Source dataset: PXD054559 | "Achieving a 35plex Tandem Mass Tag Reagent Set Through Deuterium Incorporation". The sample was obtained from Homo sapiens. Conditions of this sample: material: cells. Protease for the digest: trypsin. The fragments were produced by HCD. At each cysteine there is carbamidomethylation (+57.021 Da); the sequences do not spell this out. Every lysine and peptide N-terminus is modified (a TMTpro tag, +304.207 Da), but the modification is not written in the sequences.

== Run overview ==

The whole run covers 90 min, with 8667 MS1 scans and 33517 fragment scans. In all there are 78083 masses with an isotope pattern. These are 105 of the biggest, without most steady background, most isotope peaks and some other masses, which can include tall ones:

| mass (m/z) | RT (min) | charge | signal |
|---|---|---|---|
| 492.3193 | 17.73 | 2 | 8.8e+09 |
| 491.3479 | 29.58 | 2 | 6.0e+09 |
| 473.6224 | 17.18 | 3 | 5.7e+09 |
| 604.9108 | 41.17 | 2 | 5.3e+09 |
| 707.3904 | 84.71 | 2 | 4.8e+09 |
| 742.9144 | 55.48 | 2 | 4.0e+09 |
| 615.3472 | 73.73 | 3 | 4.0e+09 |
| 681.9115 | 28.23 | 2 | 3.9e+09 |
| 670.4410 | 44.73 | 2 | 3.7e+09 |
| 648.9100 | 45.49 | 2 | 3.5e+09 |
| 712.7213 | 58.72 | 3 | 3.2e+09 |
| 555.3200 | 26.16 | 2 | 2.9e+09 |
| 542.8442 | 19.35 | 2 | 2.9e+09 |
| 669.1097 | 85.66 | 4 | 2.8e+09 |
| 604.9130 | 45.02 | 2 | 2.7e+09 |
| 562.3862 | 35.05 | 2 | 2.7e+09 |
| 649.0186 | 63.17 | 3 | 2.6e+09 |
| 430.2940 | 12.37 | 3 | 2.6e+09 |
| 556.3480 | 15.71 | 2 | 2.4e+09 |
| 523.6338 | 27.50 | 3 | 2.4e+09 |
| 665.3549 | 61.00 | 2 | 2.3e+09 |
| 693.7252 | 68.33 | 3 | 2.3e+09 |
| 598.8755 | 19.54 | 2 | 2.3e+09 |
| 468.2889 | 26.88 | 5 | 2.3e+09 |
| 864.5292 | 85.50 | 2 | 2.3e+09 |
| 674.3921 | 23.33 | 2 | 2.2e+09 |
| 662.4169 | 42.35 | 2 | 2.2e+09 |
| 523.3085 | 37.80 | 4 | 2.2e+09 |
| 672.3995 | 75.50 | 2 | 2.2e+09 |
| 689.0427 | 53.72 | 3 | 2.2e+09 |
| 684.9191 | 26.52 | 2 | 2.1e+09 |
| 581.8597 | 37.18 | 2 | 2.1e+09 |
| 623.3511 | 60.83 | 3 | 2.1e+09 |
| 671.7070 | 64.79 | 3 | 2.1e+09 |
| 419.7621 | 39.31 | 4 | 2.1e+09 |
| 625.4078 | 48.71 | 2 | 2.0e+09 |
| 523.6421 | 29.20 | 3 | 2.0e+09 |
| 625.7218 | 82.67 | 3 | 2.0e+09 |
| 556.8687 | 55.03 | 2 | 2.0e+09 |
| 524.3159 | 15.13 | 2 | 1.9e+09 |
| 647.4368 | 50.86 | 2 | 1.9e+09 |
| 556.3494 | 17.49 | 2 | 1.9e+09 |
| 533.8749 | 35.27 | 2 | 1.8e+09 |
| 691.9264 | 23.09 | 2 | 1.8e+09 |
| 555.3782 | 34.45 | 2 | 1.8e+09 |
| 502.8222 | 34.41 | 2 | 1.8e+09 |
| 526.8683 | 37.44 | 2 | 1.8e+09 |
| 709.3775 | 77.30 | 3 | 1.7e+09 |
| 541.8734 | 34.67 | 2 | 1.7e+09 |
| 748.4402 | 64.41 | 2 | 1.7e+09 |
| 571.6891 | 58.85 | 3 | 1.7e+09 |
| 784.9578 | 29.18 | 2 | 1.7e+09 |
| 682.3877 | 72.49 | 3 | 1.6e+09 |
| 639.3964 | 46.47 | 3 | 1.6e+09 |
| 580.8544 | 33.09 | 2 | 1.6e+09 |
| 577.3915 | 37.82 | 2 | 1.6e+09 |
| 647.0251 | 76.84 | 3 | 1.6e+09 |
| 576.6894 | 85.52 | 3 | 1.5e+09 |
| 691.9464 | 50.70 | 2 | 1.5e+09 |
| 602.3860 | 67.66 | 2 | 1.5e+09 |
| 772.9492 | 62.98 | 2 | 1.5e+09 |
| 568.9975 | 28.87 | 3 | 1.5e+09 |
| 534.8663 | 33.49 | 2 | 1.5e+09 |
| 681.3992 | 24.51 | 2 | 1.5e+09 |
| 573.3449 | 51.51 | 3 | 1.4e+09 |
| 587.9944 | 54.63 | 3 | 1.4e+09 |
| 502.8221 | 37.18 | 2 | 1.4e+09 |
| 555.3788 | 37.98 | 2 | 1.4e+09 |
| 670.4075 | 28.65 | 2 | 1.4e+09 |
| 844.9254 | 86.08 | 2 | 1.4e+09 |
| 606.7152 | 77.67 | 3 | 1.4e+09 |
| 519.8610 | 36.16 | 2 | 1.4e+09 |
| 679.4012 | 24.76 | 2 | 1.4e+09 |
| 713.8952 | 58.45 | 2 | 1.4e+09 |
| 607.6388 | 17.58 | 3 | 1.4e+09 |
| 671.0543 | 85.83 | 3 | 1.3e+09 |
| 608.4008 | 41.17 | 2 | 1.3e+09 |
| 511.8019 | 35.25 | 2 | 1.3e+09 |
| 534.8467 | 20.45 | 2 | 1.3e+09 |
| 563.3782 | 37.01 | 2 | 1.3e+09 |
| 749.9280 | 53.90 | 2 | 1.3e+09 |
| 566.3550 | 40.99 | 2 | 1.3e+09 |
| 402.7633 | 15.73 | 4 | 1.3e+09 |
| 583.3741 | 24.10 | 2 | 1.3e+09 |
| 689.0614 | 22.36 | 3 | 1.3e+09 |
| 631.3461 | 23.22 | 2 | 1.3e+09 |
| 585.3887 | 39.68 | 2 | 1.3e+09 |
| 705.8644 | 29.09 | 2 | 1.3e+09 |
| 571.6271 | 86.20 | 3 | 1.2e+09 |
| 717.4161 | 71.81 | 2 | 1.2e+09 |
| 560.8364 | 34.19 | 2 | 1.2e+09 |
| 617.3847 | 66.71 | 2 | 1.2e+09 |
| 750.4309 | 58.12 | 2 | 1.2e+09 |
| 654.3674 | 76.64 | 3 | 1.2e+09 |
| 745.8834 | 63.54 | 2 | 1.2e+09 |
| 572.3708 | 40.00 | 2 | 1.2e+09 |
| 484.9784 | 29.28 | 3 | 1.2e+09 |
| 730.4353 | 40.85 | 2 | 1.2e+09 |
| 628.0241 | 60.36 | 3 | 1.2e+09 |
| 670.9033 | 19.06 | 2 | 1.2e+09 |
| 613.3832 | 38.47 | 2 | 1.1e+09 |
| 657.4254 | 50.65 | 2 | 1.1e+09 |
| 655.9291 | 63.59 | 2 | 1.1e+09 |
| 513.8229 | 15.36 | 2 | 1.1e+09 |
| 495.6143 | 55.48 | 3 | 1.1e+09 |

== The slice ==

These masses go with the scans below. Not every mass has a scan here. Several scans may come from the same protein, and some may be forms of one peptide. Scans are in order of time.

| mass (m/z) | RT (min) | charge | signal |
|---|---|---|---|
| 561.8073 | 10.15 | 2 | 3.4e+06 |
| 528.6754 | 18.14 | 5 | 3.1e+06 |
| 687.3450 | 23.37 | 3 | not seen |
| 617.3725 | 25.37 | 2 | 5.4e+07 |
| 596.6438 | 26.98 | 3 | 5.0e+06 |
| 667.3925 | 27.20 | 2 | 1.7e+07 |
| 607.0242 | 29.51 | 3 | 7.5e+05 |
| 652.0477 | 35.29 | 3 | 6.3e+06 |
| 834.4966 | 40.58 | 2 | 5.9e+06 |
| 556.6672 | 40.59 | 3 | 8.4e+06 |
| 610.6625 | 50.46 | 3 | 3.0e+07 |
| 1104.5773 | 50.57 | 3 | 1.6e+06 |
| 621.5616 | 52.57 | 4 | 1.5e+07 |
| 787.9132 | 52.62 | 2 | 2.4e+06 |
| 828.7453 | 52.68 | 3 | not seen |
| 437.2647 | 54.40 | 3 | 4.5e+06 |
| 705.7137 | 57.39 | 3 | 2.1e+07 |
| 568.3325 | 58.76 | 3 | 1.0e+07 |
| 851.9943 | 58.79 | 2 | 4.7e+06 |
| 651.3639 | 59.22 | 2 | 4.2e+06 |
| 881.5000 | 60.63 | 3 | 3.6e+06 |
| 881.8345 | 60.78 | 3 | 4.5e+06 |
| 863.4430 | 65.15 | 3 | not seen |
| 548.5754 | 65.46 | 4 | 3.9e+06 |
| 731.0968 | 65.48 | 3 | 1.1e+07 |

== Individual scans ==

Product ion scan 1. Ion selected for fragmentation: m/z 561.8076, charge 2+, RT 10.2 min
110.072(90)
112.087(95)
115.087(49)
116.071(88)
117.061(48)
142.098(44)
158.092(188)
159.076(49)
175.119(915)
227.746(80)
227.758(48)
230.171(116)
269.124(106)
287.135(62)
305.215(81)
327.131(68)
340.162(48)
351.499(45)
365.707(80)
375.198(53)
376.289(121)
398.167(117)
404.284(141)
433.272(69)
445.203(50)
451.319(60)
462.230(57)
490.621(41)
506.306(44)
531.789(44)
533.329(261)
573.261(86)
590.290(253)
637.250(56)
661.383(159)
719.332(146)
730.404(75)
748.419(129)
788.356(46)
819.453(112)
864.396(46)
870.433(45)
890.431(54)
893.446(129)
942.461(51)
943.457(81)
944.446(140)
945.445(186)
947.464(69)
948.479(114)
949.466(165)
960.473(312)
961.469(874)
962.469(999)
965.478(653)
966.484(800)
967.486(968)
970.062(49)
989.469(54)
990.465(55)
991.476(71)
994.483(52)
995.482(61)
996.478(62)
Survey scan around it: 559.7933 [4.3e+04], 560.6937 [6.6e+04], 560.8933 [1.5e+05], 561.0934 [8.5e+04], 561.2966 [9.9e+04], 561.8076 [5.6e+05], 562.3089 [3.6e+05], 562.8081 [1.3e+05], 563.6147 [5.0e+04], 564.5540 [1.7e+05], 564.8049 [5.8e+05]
Peak labels:
175.119  y1
375.198  y3
462.230  y4
590.290  y5
719.332  y6
404.284  b1
533.329  b2
661.383  b3
748.419  b4
819.453  b5
158.092  y1-NH3
287.135  y2-NH3
445.203  y4-NH3
573.261  y5-NH3
730.404  b4-H2O
376.289  a1
112.087  imm. R-NH3
305.215  intact tag
Assignment: VEQSAER
Certainty: firm, 99%
From: AP-2 complex subunit beta (AP2B1, P63010) (or a close relative)

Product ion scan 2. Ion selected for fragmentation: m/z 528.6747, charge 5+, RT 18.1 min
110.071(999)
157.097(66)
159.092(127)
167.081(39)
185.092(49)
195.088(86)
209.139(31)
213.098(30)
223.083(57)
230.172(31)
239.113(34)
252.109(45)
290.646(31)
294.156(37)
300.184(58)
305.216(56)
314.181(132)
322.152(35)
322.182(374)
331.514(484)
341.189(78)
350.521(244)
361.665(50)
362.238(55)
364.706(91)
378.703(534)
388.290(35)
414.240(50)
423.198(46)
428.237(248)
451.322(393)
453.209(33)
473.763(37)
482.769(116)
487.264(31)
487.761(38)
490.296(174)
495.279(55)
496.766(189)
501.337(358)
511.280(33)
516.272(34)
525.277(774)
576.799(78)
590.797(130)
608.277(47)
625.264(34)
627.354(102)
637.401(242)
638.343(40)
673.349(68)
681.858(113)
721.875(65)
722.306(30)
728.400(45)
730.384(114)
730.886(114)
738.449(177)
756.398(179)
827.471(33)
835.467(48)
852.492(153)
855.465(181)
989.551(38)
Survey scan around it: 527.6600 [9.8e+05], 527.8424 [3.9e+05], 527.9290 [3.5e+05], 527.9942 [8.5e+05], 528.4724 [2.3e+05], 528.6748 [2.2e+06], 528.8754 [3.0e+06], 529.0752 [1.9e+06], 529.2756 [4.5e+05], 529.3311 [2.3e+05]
Peak labels:
451.322  y1
637.401  y2
738.449  y3
852.492  y4
989.551  y5
495.279  y5++
638.343  y8++
681.858  y9++
730.384  y10++
487.264  y10+++
362.238  b1
490.296  b2
627.354  b3
314.181  b3++
756.398  b4
378.703  b4++
855.465  b5
428.237  b5++
496.766  b6++
331.514  b6+++
525.277  b7++
350.521  b7+++
590.797  b8++
835.467  y4-NH3
673.349  y9-NH3++
721.875  y10-NH3++
487.761  b6-H2O++
516.272  b7-H2O++
728.400  a4
827.471  a5
157.097  internal PS-CO
167.081  internal PS-H2O
185.092  internal PS
195.088  internal HG
239.113  internal TH
252.109  internal HN
294.156  internal VHG
423.198  internal EVHG
608.277  internal PSANTH
110.071  imm. H
159.092  imm. W
305.216  intact tag
730.886  y10++ 13C
Assignment: GQHEVHGMPSANTHNTWK
Certainty: firm, 99%
From: Stromal cell-derived factor 2-like protein 1 (SDF2L1, Q9HCN8)

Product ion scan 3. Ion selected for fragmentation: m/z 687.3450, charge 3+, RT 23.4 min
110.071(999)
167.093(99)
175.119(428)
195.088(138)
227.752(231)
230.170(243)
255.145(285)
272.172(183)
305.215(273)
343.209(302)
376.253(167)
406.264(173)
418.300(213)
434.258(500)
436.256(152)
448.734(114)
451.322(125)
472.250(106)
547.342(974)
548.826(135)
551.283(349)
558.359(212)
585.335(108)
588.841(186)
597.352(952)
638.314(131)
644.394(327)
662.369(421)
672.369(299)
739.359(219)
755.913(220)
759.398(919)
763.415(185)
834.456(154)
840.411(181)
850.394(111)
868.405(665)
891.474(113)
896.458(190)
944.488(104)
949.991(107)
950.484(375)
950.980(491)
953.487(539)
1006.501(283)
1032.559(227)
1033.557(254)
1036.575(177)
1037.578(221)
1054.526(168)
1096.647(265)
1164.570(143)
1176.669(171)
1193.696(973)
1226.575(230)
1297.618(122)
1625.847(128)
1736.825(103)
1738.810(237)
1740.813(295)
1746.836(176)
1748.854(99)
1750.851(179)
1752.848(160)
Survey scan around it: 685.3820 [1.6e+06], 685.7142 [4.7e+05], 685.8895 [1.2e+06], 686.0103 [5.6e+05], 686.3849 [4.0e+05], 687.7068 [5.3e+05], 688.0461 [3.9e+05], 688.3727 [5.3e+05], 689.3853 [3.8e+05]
Peak labels:
175.119  y1
272.172  y2
343.209  y3
472.250  y4
585.335  y5
672.369  y6
759.398  y7
896.458  y8
448.734  y8++
953.487  y9
1054.526  y10
1226.575  y12
1297.618  y13
418.300  b1
547.342  b2
662.369  b3
763.415  b4
834.456  b5
891.474  b6
1006.501  b7
1164.570  b9
255.145  y2-NH3
167.093  internal GH-CO
195.088  internal GH
110.071  imm. H
305.215  intact tag
Assignment: LEDTAGDTGHSSLEAPR
Certainty: firm, 99%
From: CBP80/20-dependent translation initiation factor (CTIF, O43310)

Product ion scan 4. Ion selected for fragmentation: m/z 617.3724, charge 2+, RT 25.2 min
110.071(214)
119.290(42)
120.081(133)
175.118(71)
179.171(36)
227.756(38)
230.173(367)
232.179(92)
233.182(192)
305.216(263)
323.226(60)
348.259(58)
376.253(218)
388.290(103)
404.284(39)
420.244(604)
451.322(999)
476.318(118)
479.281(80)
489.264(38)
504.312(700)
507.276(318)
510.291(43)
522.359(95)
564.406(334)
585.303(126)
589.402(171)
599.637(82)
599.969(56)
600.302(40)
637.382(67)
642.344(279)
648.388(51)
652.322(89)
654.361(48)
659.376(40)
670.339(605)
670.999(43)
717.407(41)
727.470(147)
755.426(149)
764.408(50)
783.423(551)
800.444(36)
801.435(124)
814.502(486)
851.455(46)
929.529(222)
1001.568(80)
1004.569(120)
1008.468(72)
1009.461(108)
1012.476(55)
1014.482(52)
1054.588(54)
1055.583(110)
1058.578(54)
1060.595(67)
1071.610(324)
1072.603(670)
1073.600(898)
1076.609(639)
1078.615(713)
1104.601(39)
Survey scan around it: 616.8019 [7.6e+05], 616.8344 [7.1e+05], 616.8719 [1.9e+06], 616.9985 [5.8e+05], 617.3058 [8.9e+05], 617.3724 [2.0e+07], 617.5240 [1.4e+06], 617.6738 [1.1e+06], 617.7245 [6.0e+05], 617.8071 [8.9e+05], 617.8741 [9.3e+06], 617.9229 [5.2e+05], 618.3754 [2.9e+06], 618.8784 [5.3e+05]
Peak labels: no assignments
Assignment: no peptide assigned

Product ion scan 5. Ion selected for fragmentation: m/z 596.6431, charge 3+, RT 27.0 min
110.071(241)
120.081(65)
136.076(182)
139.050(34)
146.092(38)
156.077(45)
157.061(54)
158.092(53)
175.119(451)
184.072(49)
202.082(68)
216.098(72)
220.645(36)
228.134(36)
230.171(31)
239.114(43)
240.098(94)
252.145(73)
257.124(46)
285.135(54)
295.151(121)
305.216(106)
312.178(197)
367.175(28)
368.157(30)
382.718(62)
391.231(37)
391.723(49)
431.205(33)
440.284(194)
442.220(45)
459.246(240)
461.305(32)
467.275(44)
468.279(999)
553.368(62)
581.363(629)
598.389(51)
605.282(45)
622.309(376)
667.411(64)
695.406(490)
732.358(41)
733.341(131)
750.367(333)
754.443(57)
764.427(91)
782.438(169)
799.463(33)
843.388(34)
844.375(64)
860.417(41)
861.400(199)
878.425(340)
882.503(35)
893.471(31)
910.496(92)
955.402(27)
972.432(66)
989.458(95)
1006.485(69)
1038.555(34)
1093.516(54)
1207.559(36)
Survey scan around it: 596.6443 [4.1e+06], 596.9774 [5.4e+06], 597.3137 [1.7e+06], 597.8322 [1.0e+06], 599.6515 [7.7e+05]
Peak labels:
175.119  y1
312.178  y2
459.246  y3
622.309  y4
750.367  y5
878.425  y6
1006.485  y7
1093.516  y8
1207.559  y9
468.279  b1
581.363  b2
695.406  b3
782.438  b4
910.496  b5
1038.555  b6
158.092  y1-NH3
295.151  y2-NH3
442.220  y3-NH3
605.282  y4-NH3
733.341  y5-NH3
367.175  y5-NH3++
861.400  y6-NH3
431.205  y6-NH3++
989.458  y7-NH3
764.427  b4-H2O
893.471  b5-NH3
440.284  a1
553.368  a2
667.411  a3
754.443  a4
882.503  a5
184.072  internal NS-H2O
202.082  internal NS
216.098  internal SQ
228.134  internal LN
257.124  internal QQ
285.135  internal FH
110.071  imm. H
120.081  imm. F
136.076  imm. Y
305.216  intact tag
Assignment: YLNSQQQYFHR
Certainty: firm, 99%
From: Nuclear factor related to kappa-B-binding protein (NFRKB, Q6P4R8)

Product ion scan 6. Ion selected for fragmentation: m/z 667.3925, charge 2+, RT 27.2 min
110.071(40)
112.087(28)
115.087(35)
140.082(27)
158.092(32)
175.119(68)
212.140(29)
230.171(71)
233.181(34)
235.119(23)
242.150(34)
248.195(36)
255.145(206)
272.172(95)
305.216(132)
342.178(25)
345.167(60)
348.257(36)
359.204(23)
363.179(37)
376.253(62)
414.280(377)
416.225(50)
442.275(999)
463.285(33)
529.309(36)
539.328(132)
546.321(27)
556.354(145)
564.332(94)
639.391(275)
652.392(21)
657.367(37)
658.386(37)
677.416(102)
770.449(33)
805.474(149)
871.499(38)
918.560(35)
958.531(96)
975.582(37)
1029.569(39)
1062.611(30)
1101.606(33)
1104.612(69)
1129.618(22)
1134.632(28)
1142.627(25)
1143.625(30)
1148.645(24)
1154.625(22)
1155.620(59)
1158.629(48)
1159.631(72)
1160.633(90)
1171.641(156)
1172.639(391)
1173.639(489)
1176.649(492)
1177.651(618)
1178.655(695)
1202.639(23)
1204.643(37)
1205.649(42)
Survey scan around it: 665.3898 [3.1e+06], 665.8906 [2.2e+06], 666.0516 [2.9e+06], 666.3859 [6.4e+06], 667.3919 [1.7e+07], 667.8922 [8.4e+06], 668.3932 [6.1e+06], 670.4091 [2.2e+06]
Peak labels:
175.119  y1
272.172  y2
359.204  y3
416.225  y4
529.309  y5
657.367  y6
770.449  y7
871.499  y8
958.531  y9
376.253  b1
463.285  b2
564.332  b3
677.416  b4
805.474  b5
918.560  b6
975.582  b7
1062.611  b8
158.092  y1-NH3
255.145  y2-NH3
342.178  y3-NH3
546.321  b3-H2O
1142.627  b9-NH3
348.257  a1
658.386  parent-H2O++
112.087  imm. R-NH3
305.216  intact tag
1143.625  b9-NH3 13C
Assignment: ASTLQLGSPR
Certainty: firm, 99%
From: FAST kinase domain-containing protein 5, mitochondrial (FASTKD5, Q7L8L6)

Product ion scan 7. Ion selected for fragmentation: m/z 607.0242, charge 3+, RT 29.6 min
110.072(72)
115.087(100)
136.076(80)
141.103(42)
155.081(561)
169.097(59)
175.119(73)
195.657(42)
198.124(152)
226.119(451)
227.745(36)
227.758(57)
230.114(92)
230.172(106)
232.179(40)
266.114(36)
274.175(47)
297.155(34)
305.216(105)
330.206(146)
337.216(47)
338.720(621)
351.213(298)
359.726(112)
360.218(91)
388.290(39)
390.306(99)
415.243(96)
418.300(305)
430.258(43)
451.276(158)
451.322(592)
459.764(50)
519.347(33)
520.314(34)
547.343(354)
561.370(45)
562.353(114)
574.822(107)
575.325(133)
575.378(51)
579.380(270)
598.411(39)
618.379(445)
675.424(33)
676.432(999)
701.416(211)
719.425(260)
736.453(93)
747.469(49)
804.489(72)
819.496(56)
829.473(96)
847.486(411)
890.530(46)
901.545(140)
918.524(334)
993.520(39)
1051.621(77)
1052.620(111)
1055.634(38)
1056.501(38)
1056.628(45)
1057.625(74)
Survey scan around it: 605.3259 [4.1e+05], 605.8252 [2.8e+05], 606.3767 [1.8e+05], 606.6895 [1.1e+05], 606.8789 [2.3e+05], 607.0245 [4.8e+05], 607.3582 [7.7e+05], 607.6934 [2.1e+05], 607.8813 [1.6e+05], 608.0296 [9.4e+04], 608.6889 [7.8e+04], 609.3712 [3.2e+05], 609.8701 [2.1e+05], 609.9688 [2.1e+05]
Peak labels:
451.322  y1
579.380  y2
676.432  y3
338.720  y3++
747.469  y4
804.489  y5
901.545  y6
451.276  y6++
418.300  b1
547.343  b2
618.379  b3
719.425  b4
847.486  b5
918.524  b6
561.370  y2-H2O
562.353  y2-NH3
330.206  y3-NH3++
701.416  b4-H2O
829.473  b5-H2O
390.306  a1
519.347  a2
819.496  a5
890.530  a6
141.103  internal AP-CO
155.081  internal PG
169.097  internal AP
198.124  internal PQ-CO
226.119  internal PQ
230.114  internal TQ
297.155  internal QAP
305.216  intact tag
Assignment: IEATQAPGAPQK
Certainty: firm, 99%
From: Polycomb group protein ASXL1 (ASXL1, Q8IXJ9)

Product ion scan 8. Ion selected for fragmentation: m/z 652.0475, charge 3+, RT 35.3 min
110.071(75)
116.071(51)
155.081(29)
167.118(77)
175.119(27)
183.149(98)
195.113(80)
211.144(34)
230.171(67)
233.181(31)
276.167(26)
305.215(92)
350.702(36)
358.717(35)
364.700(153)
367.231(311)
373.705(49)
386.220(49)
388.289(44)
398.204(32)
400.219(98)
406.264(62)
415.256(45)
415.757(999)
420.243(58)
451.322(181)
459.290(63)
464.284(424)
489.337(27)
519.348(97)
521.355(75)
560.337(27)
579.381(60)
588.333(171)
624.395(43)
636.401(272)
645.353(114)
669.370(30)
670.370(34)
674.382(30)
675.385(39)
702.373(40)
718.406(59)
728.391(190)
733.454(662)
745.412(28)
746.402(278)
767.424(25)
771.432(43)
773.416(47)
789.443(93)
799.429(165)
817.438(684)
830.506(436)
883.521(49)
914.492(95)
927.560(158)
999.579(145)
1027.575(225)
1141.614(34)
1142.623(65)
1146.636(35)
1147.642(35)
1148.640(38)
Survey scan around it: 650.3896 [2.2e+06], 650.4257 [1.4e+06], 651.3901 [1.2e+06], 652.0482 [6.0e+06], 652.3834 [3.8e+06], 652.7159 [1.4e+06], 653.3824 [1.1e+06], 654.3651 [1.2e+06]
Peak labels:
451.322  y1
579.381  y2
636.401  y3
733.454  y4
367.231  y4++
830.506  y5
415.757  y5++
927.560  y6
464.284  y6++
459.290  b2
588.333  b3
645.353  b4
746.402  b5
817.438  b6
914.492  b7
1027.575  b8
358.717  y4-NH3++
728.391  b5-H2O
799.429  b6-H2O
560.337  a3
718.406  a5
789.443  a6
999.579  a8
155.081  internal PG
167.118  internal PP-CO
183.149  internal PL-CO
195.113  internal PP
211.144  internal PL
305.215  intact tag
Assignment: PGEGTAPLPPPGQK
Certainty: firm, 99%
From: Death-inducer obliterator 1 (DIDO1, Q9BTC0)

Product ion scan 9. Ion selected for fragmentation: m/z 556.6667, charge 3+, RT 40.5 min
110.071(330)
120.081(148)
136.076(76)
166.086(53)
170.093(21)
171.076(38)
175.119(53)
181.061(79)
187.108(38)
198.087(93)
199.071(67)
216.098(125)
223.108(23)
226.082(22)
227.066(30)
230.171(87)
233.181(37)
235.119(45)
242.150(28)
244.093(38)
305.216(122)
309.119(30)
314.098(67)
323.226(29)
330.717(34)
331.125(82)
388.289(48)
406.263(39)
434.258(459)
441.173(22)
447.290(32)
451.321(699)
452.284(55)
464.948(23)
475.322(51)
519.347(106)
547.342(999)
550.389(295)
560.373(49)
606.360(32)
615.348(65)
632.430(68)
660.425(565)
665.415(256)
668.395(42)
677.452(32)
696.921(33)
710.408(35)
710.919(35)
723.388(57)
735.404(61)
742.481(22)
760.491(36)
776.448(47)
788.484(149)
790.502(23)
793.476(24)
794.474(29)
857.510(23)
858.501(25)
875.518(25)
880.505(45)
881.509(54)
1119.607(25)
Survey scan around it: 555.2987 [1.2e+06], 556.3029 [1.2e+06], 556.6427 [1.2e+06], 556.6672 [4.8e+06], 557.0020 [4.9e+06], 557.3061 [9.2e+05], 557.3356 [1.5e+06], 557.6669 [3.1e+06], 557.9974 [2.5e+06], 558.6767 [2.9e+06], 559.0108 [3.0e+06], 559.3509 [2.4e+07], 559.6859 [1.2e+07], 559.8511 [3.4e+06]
Peak labels:
451.321  y1
550.389  y2
665.415  y3
793.476  y4
880.505  y5
434.258  b1
547.342  b2
660.425  b3
788.484  b4
875.518  b5
776.448  y4-NH3
857.510  b5-H2O
406.263  a1
519.347  a2
632.430  a3
760.491  a4
198.087  internal QS-H2O
216.098  internal QS
242.150  internal LQ
244.093  internal QD
331.125  internal SQD
305.216  intact tag
Assignment: ELLQSQDVK
Certainty: firm, 99%
From: CBP80/20-dependent translation initiation factor (CTIF, O43310)

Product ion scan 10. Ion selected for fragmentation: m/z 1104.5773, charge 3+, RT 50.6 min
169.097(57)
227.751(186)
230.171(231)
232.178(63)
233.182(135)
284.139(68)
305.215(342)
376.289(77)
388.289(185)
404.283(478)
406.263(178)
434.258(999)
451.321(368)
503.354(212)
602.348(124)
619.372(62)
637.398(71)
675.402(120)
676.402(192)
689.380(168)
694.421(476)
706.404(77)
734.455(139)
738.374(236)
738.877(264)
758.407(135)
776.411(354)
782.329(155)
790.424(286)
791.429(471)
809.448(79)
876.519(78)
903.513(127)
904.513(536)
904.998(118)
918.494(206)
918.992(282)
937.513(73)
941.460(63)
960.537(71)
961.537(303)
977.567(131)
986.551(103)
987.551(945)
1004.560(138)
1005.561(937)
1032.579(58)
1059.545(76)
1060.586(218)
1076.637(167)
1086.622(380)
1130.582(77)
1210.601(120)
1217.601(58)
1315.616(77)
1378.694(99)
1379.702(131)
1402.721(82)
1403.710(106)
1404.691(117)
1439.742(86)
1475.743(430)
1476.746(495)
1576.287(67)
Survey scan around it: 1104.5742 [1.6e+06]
Peak labels:
451.321  y1
637.398  y2
694.421  y3
809.448  y4
937.513  y5
1210.601  y8
1378.694  y10
1475.743  y11
738.374  y11++
434.258  b1
602.348  b3
689.380  b4
776.411  b5
1059.545  b7
1130.582  b8
918.494  b12++
758.407  b5-H2O
406.263  a1
619.372  internal GEK
706.404  internal SGEK
305.215  intact tag
738.877  y11++ 13C
918.992  b12++ 13C
1379.702  y10 13C
1476.746  y11 13C
Assignment: EPASSPWASGEKPPAGSEQDGWK isolated at M+1
Certainty: firm, 99%
From: Death-inducer obliterator 1 (DIDO1, Q9BTC0)

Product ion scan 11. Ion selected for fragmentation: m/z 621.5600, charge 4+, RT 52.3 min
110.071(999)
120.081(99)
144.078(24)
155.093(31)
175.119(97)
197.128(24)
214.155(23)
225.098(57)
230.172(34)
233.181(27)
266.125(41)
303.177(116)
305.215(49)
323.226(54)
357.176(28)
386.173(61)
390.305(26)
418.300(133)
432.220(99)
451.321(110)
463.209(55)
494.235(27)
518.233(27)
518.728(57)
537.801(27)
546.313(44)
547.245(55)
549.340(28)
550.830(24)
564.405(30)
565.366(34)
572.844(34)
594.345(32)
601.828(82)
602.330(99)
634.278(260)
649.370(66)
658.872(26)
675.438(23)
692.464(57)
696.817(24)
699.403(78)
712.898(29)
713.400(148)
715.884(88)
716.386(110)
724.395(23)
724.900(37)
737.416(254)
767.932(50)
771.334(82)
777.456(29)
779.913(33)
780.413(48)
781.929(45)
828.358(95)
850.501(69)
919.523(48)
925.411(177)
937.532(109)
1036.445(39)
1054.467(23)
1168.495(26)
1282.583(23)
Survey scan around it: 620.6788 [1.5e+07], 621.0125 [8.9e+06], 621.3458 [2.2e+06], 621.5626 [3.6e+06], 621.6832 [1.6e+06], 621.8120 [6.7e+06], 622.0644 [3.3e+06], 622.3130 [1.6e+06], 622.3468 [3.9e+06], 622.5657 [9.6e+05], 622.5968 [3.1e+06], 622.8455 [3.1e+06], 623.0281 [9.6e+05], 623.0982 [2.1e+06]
Peak labels:
175.119  y1
303.177  y2
432.220  y3
547.245  y4
634.278  y5
771.334  y6
386.173  y6++
828.358  y7
925.411  y8
463.209  y8++
1168.495  y10
418.300  b1
565.366  b2
737.416  b4
850.501  b5
937.532  b6
537.801  b7++
601.828  b8++
715.884  b10++
779.913  b11++
1036.445  y9-NH3
518.233  y9-H2O++
518.728  y9-NH3++
696.817  y12-NH3++
919.523  b6-H2O
649.370  b9-H2O++
390.305  a1
225.098  internal SH
266.125  internal HQ
357.176  internal QLD
494.235  internal HQLD
110.071  imm. H
120.081  imm. F
305.215  intact tag
602.330  b8++ 13C
716.386  b10++ 13C
780.413  b11++ 13C
Assignment: IFGDLSHQLDQPGHSDEQR
Certainty: firm, 99%
From: Bridging integrator 3 (BIN3, Q9NQY0)

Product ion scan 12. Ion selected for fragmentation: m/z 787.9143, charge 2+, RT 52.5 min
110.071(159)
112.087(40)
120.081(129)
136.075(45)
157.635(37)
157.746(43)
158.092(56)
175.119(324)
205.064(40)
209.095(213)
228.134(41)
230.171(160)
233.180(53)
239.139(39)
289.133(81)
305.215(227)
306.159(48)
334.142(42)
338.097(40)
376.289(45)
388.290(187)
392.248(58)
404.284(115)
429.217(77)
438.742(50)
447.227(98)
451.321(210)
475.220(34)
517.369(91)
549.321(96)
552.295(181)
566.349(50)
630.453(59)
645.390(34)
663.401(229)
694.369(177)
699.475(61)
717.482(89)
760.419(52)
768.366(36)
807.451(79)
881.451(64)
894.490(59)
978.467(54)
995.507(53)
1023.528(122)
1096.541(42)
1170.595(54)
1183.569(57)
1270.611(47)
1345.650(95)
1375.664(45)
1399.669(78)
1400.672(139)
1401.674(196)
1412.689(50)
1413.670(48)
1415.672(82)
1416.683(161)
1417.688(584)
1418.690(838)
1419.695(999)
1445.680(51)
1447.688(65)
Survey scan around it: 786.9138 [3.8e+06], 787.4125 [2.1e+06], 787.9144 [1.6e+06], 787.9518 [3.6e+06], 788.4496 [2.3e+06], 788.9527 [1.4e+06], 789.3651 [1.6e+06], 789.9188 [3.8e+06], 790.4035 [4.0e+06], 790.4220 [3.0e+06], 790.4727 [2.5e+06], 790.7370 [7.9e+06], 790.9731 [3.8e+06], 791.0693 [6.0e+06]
Peak labels:
175.119  y1
306.159  y2
552.295  y4
768.366  y6
881.451  y7
995.507  y8
1096.541  y9
1183.569  y10
392.248  b1
694.369  b4
807.451  b5
894.490  b6
1023.528  b7
1170.595  b8
158.092  y1-NH3
289.133  y2-NH3
978.467  y8-NH3
112.087  imm. R-NH3
120.081  imm. F
305.215  intact tag
Assignment: SSTNLSEFVMR
Certainty: firm, 99%
From: FAST kinase domain-containing protein 5, mitochondrial (FASTKD5, Q7L8L6)

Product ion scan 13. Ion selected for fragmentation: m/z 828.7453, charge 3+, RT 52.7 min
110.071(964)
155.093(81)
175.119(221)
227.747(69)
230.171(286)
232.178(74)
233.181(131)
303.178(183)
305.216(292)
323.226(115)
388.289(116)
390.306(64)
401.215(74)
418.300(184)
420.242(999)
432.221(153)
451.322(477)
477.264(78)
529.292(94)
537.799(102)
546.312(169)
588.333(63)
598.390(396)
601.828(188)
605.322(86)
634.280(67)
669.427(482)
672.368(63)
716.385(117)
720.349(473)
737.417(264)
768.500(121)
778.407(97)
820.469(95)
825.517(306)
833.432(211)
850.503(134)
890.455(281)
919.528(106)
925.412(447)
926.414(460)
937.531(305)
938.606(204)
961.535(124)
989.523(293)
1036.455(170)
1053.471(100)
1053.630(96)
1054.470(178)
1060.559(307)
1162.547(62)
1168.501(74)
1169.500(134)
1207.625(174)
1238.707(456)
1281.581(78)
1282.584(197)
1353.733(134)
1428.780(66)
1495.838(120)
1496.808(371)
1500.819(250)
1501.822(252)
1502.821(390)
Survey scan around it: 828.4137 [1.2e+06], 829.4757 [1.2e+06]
Peak labels:
175.119  y1
303.178  y2
432.221  y3
634.280  y5
925.412  y8
1053.471  y9
1168.501  y10
1281.581  y11
418.300  b1
737.417  b4
850.503  b5
937.531  b6
537.799  b7++
601.828  b8++
1036.455  y9-NH3
919.528  b6-H2O
390.306  a1
110.071  imm. H
305.216  intact tag
926.414  y8 13C
1054.470  y9 13C
1169.500  y10 13C
1282.584  y11 13C
Assignment: IFGDLSHQLDQPGHSDEQR isolated at M+1
Certainty: good, 90%
From: Bridging integrator 3 (BIN3, Q9NQY0)

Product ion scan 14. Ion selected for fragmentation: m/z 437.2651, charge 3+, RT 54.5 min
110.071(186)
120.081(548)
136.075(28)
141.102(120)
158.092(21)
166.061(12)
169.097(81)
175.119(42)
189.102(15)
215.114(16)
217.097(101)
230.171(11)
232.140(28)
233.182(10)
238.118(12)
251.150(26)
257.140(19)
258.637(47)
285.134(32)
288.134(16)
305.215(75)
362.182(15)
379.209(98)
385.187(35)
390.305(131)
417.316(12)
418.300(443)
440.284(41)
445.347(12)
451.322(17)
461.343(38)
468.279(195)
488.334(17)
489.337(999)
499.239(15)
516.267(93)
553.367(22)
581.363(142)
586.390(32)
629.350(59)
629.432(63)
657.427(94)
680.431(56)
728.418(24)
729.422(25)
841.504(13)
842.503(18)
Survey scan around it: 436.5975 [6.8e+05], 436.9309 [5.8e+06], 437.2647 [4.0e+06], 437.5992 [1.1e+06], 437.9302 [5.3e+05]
Peak labels:
175.119  y1
232.140  y2
379.209  y3
516.267  y4
258.637  y4++
629.350  y5
728.418  y6
841.504  y7
468.279  b1
581.363  b2
680.431  b3
158.092  y1-NH3
215.114  y2-NH3
362.182  y3-NH3
499.239  y4-NH3
440.284  a1
553.367  a2
251.150  internal LH
257.140  internal HF-CO
285.134  internal HF
110.071  imm. H
120.081  imm. F
136.075  imm. Y
305.215  intact tag
729.422  y6 13C
842.503  y7 13C
Assignment: YIVLHFGR isolated at M+1
Certainty: firm, 99%
From: Serine/threonine-protein kinase ATR (ATR, Q13535)

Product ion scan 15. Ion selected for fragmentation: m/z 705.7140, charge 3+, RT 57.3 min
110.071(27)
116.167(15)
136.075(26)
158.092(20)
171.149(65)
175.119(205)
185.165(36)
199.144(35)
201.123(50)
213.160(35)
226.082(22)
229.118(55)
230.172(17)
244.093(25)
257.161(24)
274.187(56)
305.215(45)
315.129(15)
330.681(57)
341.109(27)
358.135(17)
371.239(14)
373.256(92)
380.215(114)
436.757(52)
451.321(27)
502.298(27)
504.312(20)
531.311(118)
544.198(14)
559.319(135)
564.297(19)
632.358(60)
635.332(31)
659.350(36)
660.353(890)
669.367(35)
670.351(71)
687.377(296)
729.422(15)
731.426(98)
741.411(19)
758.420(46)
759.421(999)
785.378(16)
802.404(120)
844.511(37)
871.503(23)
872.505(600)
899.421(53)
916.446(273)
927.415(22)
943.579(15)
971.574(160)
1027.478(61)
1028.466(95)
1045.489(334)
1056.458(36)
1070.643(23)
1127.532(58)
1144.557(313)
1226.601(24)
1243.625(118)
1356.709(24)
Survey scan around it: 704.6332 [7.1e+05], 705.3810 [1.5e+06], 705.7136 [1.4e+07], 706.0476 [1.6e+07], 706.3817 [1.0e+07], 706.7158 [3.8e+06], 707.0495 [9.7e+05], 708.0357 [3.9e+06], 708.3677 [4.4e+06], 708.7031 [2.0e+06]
Peak labels:
175.119  y1
274.187  y2
373.256  y3
502.298  y4
559.319  y5
687.377  y6
802.404  y7
916.446  y8
1045.489  y9
1144.557  y10
1243.625  y11
1356.709  y12
531.311  b2
660.353  b3
759.421  b4
872.505  b5
971.574  b6
1070.643  b7
158.092  y1-NH3
257.161  y2-NH3
669.367  y6-H2O
670.351  y6-NH3
785.378  y7-NH3
899.421  y8-NH3
1027.478  y9-H2O
1028.466  y9-NH3
1127.532  y10-NH3
1226.601  y11-NH3
741.411  b4-H2O
632.358  a3
731.426  a4
844.511  a5
943.579  a6
171.149  internal VV-CO
185.165  internal VL-CO
199.144  internal VV
201.123  internal EV-CO
213.160  internal VL
226.082  internal EN-H2O
229.118  internal EV
244.093  internal EN
315.129  internal QGE
358.135  internal NDQ
305.215  intact tag
Assignment: PEEVLVVENDQGEVVR
Certainty: firm, 99%
From: Exportin-1 (XPO1, O14980)

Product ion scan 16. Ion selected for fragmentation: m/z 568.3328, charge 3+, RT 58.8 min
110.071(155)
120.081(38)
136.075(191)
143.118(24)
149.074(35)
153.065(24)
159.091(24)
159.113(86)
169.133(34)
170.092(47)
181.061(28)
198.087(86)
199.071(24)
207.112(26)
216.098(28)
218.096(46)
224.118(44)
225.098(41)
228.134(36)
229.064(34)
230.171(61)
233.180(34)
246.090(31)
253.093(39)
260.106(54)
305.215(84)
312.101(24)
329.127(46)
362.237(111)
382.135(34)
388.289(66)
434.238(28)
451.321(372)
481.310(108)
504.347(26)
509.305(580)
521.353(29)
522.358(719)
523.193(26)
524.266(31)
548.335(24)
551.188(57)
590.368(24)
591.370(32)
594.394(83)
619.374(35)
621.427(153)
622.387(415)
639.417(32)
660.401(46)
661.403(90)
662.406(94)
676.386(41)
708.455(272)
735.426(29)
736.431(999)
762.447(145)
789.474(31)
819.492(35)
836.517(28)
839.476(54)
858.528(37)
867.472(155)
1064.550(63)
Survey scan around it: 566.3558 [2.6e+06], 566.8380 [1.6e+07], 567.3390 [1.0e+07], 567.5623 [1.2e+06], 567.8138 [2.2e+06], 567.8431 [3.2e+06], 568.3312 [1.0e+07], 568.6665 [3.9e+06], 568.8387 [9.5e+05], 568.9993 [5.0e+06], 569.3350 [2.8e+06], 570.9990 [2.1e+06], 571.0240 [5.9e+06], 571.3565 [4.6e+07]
Peak labels:
451.321  y1
522.358  y2
621.427  y3
708.455  y4
836.517  y5
362.237  b1
509.305  b2
622.387  b3
736.431  b4
867.472  b5
504.347  y2-H2O
819.492  y5-NH3
1064.550  b7-H2O
481.310  a2
594.394  a3
839.476  a5
198.087  internal QS-H2O
216.098  internal QS
218.096  internal NM-CO
228.134  internal IN
246.090  internal NM
260.106  internal MQ
120.081  imm. F
305.215  intact tag
Assignment: GFINMQSVAK
Certainty: firm, 99%
From: Death-inducer obliterator 1 (DIDO1, Q9BTC0)

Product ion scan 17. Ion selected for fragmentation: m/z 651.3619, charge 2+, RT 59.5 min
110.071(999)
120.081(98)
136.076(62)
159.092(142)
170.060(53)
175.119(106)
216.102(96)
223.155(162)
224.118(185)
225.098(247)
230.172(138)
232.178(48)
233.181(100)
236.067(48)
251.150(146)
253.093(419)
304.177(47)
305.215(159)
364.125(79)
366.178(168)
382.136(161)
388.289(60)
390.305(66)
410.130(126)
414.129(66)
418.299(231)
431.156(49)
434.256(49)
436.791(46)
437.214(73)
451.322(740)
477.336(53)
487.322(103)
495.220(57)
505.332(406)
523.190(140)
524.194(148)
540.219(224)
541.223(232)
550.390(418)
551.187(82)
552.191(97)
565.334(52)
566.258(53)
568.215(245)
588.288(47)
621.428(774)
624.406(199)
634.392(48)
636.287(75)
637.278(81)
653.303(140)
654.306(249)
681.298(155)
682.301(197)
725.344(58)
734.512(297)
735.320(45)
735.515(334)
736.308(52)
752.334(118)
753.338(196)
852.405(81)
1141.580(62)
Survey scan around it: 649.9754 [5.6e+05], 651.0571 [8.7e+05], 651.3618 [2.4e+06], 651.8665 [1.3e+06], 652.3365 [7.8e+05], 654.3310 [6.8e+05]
Peak labels: no assignments
Assignment: none found

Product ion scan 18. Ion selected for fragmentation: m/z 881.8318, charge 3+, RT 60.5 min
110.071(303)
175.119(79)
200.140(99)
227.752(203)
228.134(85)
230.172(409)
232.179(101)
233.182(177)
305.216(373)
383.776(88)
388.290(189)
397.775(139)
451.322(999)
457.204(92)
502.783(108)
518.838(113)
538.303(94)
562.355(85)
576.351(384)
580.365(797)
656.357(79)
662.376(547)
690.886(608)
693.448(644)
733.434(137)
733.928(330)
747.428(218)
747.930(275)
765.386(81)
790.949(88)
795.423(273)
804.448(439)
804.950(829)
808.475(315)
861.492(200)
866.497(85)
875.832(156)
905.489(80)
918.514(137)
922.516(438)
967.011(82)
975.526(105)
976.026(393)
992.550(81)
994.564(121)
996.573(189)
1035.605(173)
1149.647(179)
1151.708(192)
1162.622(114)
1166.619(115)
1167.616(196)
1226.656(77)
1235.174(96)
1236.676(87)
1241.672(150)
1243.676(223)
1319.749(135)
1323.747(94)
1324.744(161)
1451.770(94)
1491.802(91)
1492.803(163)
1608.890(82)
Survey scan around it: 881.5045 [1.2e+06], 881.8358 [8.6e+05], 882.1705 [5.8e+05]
Peak labels:
451.322  y1
580.365  y2
693.448  y3
808.475  y4
922.516  y5
1035.605  y6
1149.647  y7
1319.749  y9
1491.802  y11
397.775  b2++
518.838  b4++
576.351  b5++
1323.747  b7
662.376  b7++
690.886  b8++
747.428  b9++
804.448  b10++
975.526  b13++
562.355  y2-H2O
905.489  y5-NH3
967.011  b13-NH3++
875.832  parent-NH3+++
200.140  internal IN-CO
228.134  internal IN
457.204  internal NLND
305.216  intact tag
747.930  b9++ 13C
804.950  b10++ 13C
976.026  b13++ 13C
1324.744  b7 13C
1492.803  y11 13C
Assignment: GKLEDGDGINLNDIEK isolated at M+1
Certainty: good, 95%
From: CBP80/20-dependent translation initiation factor (CTIF, O43310)

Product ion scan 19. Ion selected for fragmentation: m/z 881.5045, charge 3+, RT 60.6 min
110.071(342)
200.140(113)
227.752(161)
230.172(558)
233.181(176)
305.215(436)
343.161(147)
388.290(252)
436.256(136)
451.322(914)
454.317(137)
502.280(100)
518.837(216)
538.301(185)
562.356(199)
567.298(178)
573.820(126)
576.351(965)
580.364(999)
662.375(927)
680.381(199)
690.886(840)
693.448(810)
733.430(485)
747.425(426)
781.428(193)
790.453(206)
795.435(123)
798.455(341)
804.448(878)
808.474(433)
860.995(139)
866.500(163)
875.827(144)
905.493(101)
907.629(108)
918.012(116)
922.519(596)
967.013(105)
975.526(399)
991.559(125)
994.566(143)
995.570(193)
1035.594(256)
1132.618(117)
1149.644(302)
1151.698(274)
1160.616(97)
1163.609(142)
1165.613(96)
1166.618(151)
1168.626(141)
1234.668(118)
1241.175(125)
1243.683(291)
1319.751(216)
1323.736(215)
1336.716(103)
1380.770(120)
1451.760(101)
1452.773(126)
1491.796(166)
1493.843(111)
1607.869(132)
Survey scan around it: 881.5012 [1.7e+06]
Peak labels:
451.322  y1
580.364  y2
693.448  y3
808.474  y4
922.519  y5
1035.594  y6
1149.644  y7
1319.751  y9
1491.796  y11
907.629  b3
454.317  b3++
518.837  b4++
1151.698  b5
576.351  b5++
1323.736  b7
662.375  b7++
1380.770  b8
690.886  b8++
1493.843  b9
747.425  b9++
804.448  b10++
860.995  b11++
918.012  b12++
975.526  b13++
562.356  y2-H2O
905.493  y5-NH3
1132.618  y7-NH3
967.013  b13-NH3++
875.827  parent-NH3+++
343.161  internal LND
305.215  intact tag
Assignment: GKLEDGDGINLNDIEK
Certainty: firm, 99%
From: CBP80/20-dependent translation initiation factor (CTIF, O43310)

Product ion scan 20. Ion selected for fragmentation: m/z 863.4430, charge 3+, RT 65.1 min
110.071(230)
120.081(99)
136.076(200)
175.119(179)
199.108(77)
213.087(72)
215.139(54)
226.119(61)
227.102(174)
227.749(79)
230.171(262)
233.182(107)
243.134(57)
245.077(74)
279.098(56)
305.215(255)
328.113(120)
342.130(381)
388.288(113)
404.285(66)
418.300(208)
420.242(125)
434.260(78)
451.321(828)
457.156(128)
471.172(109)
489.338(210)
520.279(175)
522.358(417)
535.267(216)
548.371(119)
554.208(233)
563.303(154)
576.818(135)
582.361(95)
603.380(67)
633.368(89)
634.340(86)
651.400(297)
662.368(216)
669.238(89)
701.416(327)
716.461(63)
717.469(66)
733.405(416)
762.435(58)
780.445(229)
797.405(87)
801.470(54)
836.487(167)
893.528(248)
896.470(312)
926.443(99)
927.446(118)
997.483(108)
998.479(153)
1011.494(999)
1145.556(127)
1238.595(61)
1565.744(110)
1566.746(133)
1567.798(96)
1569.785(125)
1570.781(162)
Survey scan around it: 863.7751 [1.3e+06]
Peak labels:
451.321  y1
522.358  y2
651.400  y3
780.445  y4
893.528  y5
434.260  b1
563.303  b2
662.368  b3
733.405  b4
896.470  b5
1011.494  b6
762.435  y4-H2O
199.108  internal PE-CO
213.087  internal DP
215.139  internal TI
227.102  internal PE
243.134  internal LE
245.077  internal ED
279.098  internal YD
342.130  internal DPE
457.156  internal DPED
471.172  internal PEDE
136.076  imm. Y
305.215  intact tag
Assignment: EEVAYDPEDETILEEAK
Certainty: firm, 99%
From: Death-inducer obliterator 1 (DIDO1, Q9BTC0)

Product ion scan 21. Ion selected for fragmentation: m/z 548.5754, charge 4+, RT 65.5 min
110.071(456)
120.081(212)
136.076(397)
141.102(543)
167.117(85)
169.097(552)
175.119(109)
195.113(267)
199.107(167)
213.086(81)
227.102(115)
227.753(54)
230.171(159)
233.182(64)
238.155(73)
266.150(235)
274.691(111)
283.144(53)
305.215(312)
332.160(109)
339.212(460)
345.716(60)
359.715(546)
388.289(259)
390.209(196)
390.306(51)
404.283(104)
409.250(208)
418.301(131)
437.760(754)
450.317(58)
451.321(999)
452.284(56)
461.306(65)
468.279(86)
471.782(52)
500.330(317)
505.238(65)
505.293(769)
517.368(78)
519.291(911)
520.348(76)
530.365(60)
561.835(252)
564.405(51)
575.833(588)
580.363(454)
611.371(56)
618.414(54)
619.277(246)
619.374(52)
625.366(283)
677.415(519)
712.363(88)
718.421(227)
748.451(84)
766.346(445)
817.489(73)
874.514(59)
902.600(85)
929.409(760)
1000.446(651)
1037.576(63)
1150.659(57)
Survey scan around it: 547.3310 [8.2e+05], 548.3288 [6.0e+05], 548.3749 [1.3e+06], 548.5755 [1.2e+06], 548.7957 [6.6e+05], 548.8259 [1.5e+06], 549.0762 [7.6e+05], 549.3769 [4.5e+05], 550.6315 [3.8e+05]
Peak labels:
451.321  y1
580.363  y2
677.415  y3
339.212  y3++
748.451  y4
471.782  y6++
468.279  b1
718.421  b3
359.715  b3++
817.489  b4
409.250  b4++
874.514  b5
437.760  b5++
1037.576  b6
519.291  b6++
1150.659  b7
575.833  b7++
625.366  b8++
141.102  internal PA-CO
167.117  internal PP-CO
169.097  internal PA
195.113  internal PP
199.107  internal PE-CO
227.102  internal PE
266.150  internal PPA
110.071  imm. H
136.076  imm. Y
305.215  intact tag
Assignment: YLHVGYIVPPAPEK
Certainty: firm, 99%
From: Sorting nexin-2 (SNX2, O60749)

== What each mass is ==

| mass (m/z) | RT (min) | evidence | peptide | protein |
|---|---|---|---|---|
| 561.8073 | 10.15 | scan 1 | VEQSAER | AP2B1 (or a close relative) |
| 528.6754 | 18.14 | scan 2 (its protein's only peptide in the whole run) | GQHEVHGMPSANTHNTWK | SDF2L1 (rests on one peptide) |
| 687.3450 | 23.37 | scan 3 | LEDTAGDTGHSSLEAPR | CTIF |
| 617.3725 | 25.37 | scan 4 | not assigned | - |
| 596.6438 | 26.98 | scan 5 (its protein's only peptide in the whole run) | YLNSQQQYFHR | NFRKB (rests on one peptide) |
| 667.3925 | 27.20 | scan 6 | ASTLQLGSPR | FASTKD5 |
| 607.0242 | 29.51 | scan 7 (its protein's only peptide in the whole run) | IEATQAPGAPQK | ASXL1 (rests on one peptide) |
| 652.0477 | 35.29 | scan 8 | PGEGTAPLPPPGQK | DIDO1 |
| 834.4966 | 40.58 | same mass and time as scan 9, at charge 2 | ELLQSQDVK | CTIF |
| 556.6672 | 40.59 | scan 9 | ELLQSQDVK | CTIF |
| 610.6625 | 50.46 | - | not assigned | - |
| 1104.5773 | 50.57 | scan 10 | EPASSPWASGEKPPAGSEQDGWK isolated at M+1 | DIDO1 |
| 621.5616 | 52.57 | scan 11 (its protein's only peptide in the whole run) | IFGDLSHQLDQPGHSDEQR | BIN3 (rests on one peptide) |
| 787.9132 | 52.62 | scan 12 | SSTNLSEFVMR | FASTKD5 |
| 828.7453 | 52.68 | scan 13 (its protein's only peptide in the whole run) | IFGDLSHQLDQPGHSDEQR isolated at M+1 | BIN3 (rests on one peptide) |
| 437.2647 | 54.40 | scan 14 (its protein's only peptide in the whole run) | YIVLHFGR isolated at M+1 | ATR (rests on one peptide) |
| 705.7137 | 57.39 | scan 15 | PEEVLVVENDQGEVVR | XPO1 |
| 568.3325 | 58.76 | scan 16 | GFINMQSVAK | DIDO1 |
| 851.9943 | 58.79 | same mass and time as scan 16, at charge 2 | GFINMQSVAK | DIDO1 |
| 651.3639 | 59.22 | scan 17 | not assigned | - |
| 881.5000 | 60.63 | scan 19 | GKLEDGDGINLNDIEK | CTIF |
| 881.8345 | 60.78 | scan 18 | GKLEDGDGINLNDIEK isolated at M+1 | CTIF |
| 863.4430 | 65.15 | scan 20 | EEVAYDPEDETILEEAK | DIDO1 |
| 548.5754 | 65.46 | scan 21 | YLHVGYIVPPAPEK | SNX2 |
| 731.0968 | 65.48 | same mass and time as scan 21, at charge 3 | YLHVGYIVPPAPEK | SNX2 |

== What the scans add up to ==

- Scans 3, 9, 18 and 19: 3 peptides of CBP80/20-dependent translation initiation factor (CTIF, O43310). These scans cover residues 148-163, 282-298 and 509-517 of its 598 residues.
- Scans 6 and 12: 2 peptides of FAST kinase domain-containing protein 5, mitochondrial (FASTKD5, Q7L8L6). These scans cover residues 88-97 and 328-338 of its 764 residues.
- Scans 8, 10, 16 and 20: 4 peptides of Death-inducer obliterator 1 (DIDO1, Q9BTC0). These scans cover residues 1059-1068, 1422-1438, 1613-1635 and 1729-1742 of its 2240 residues.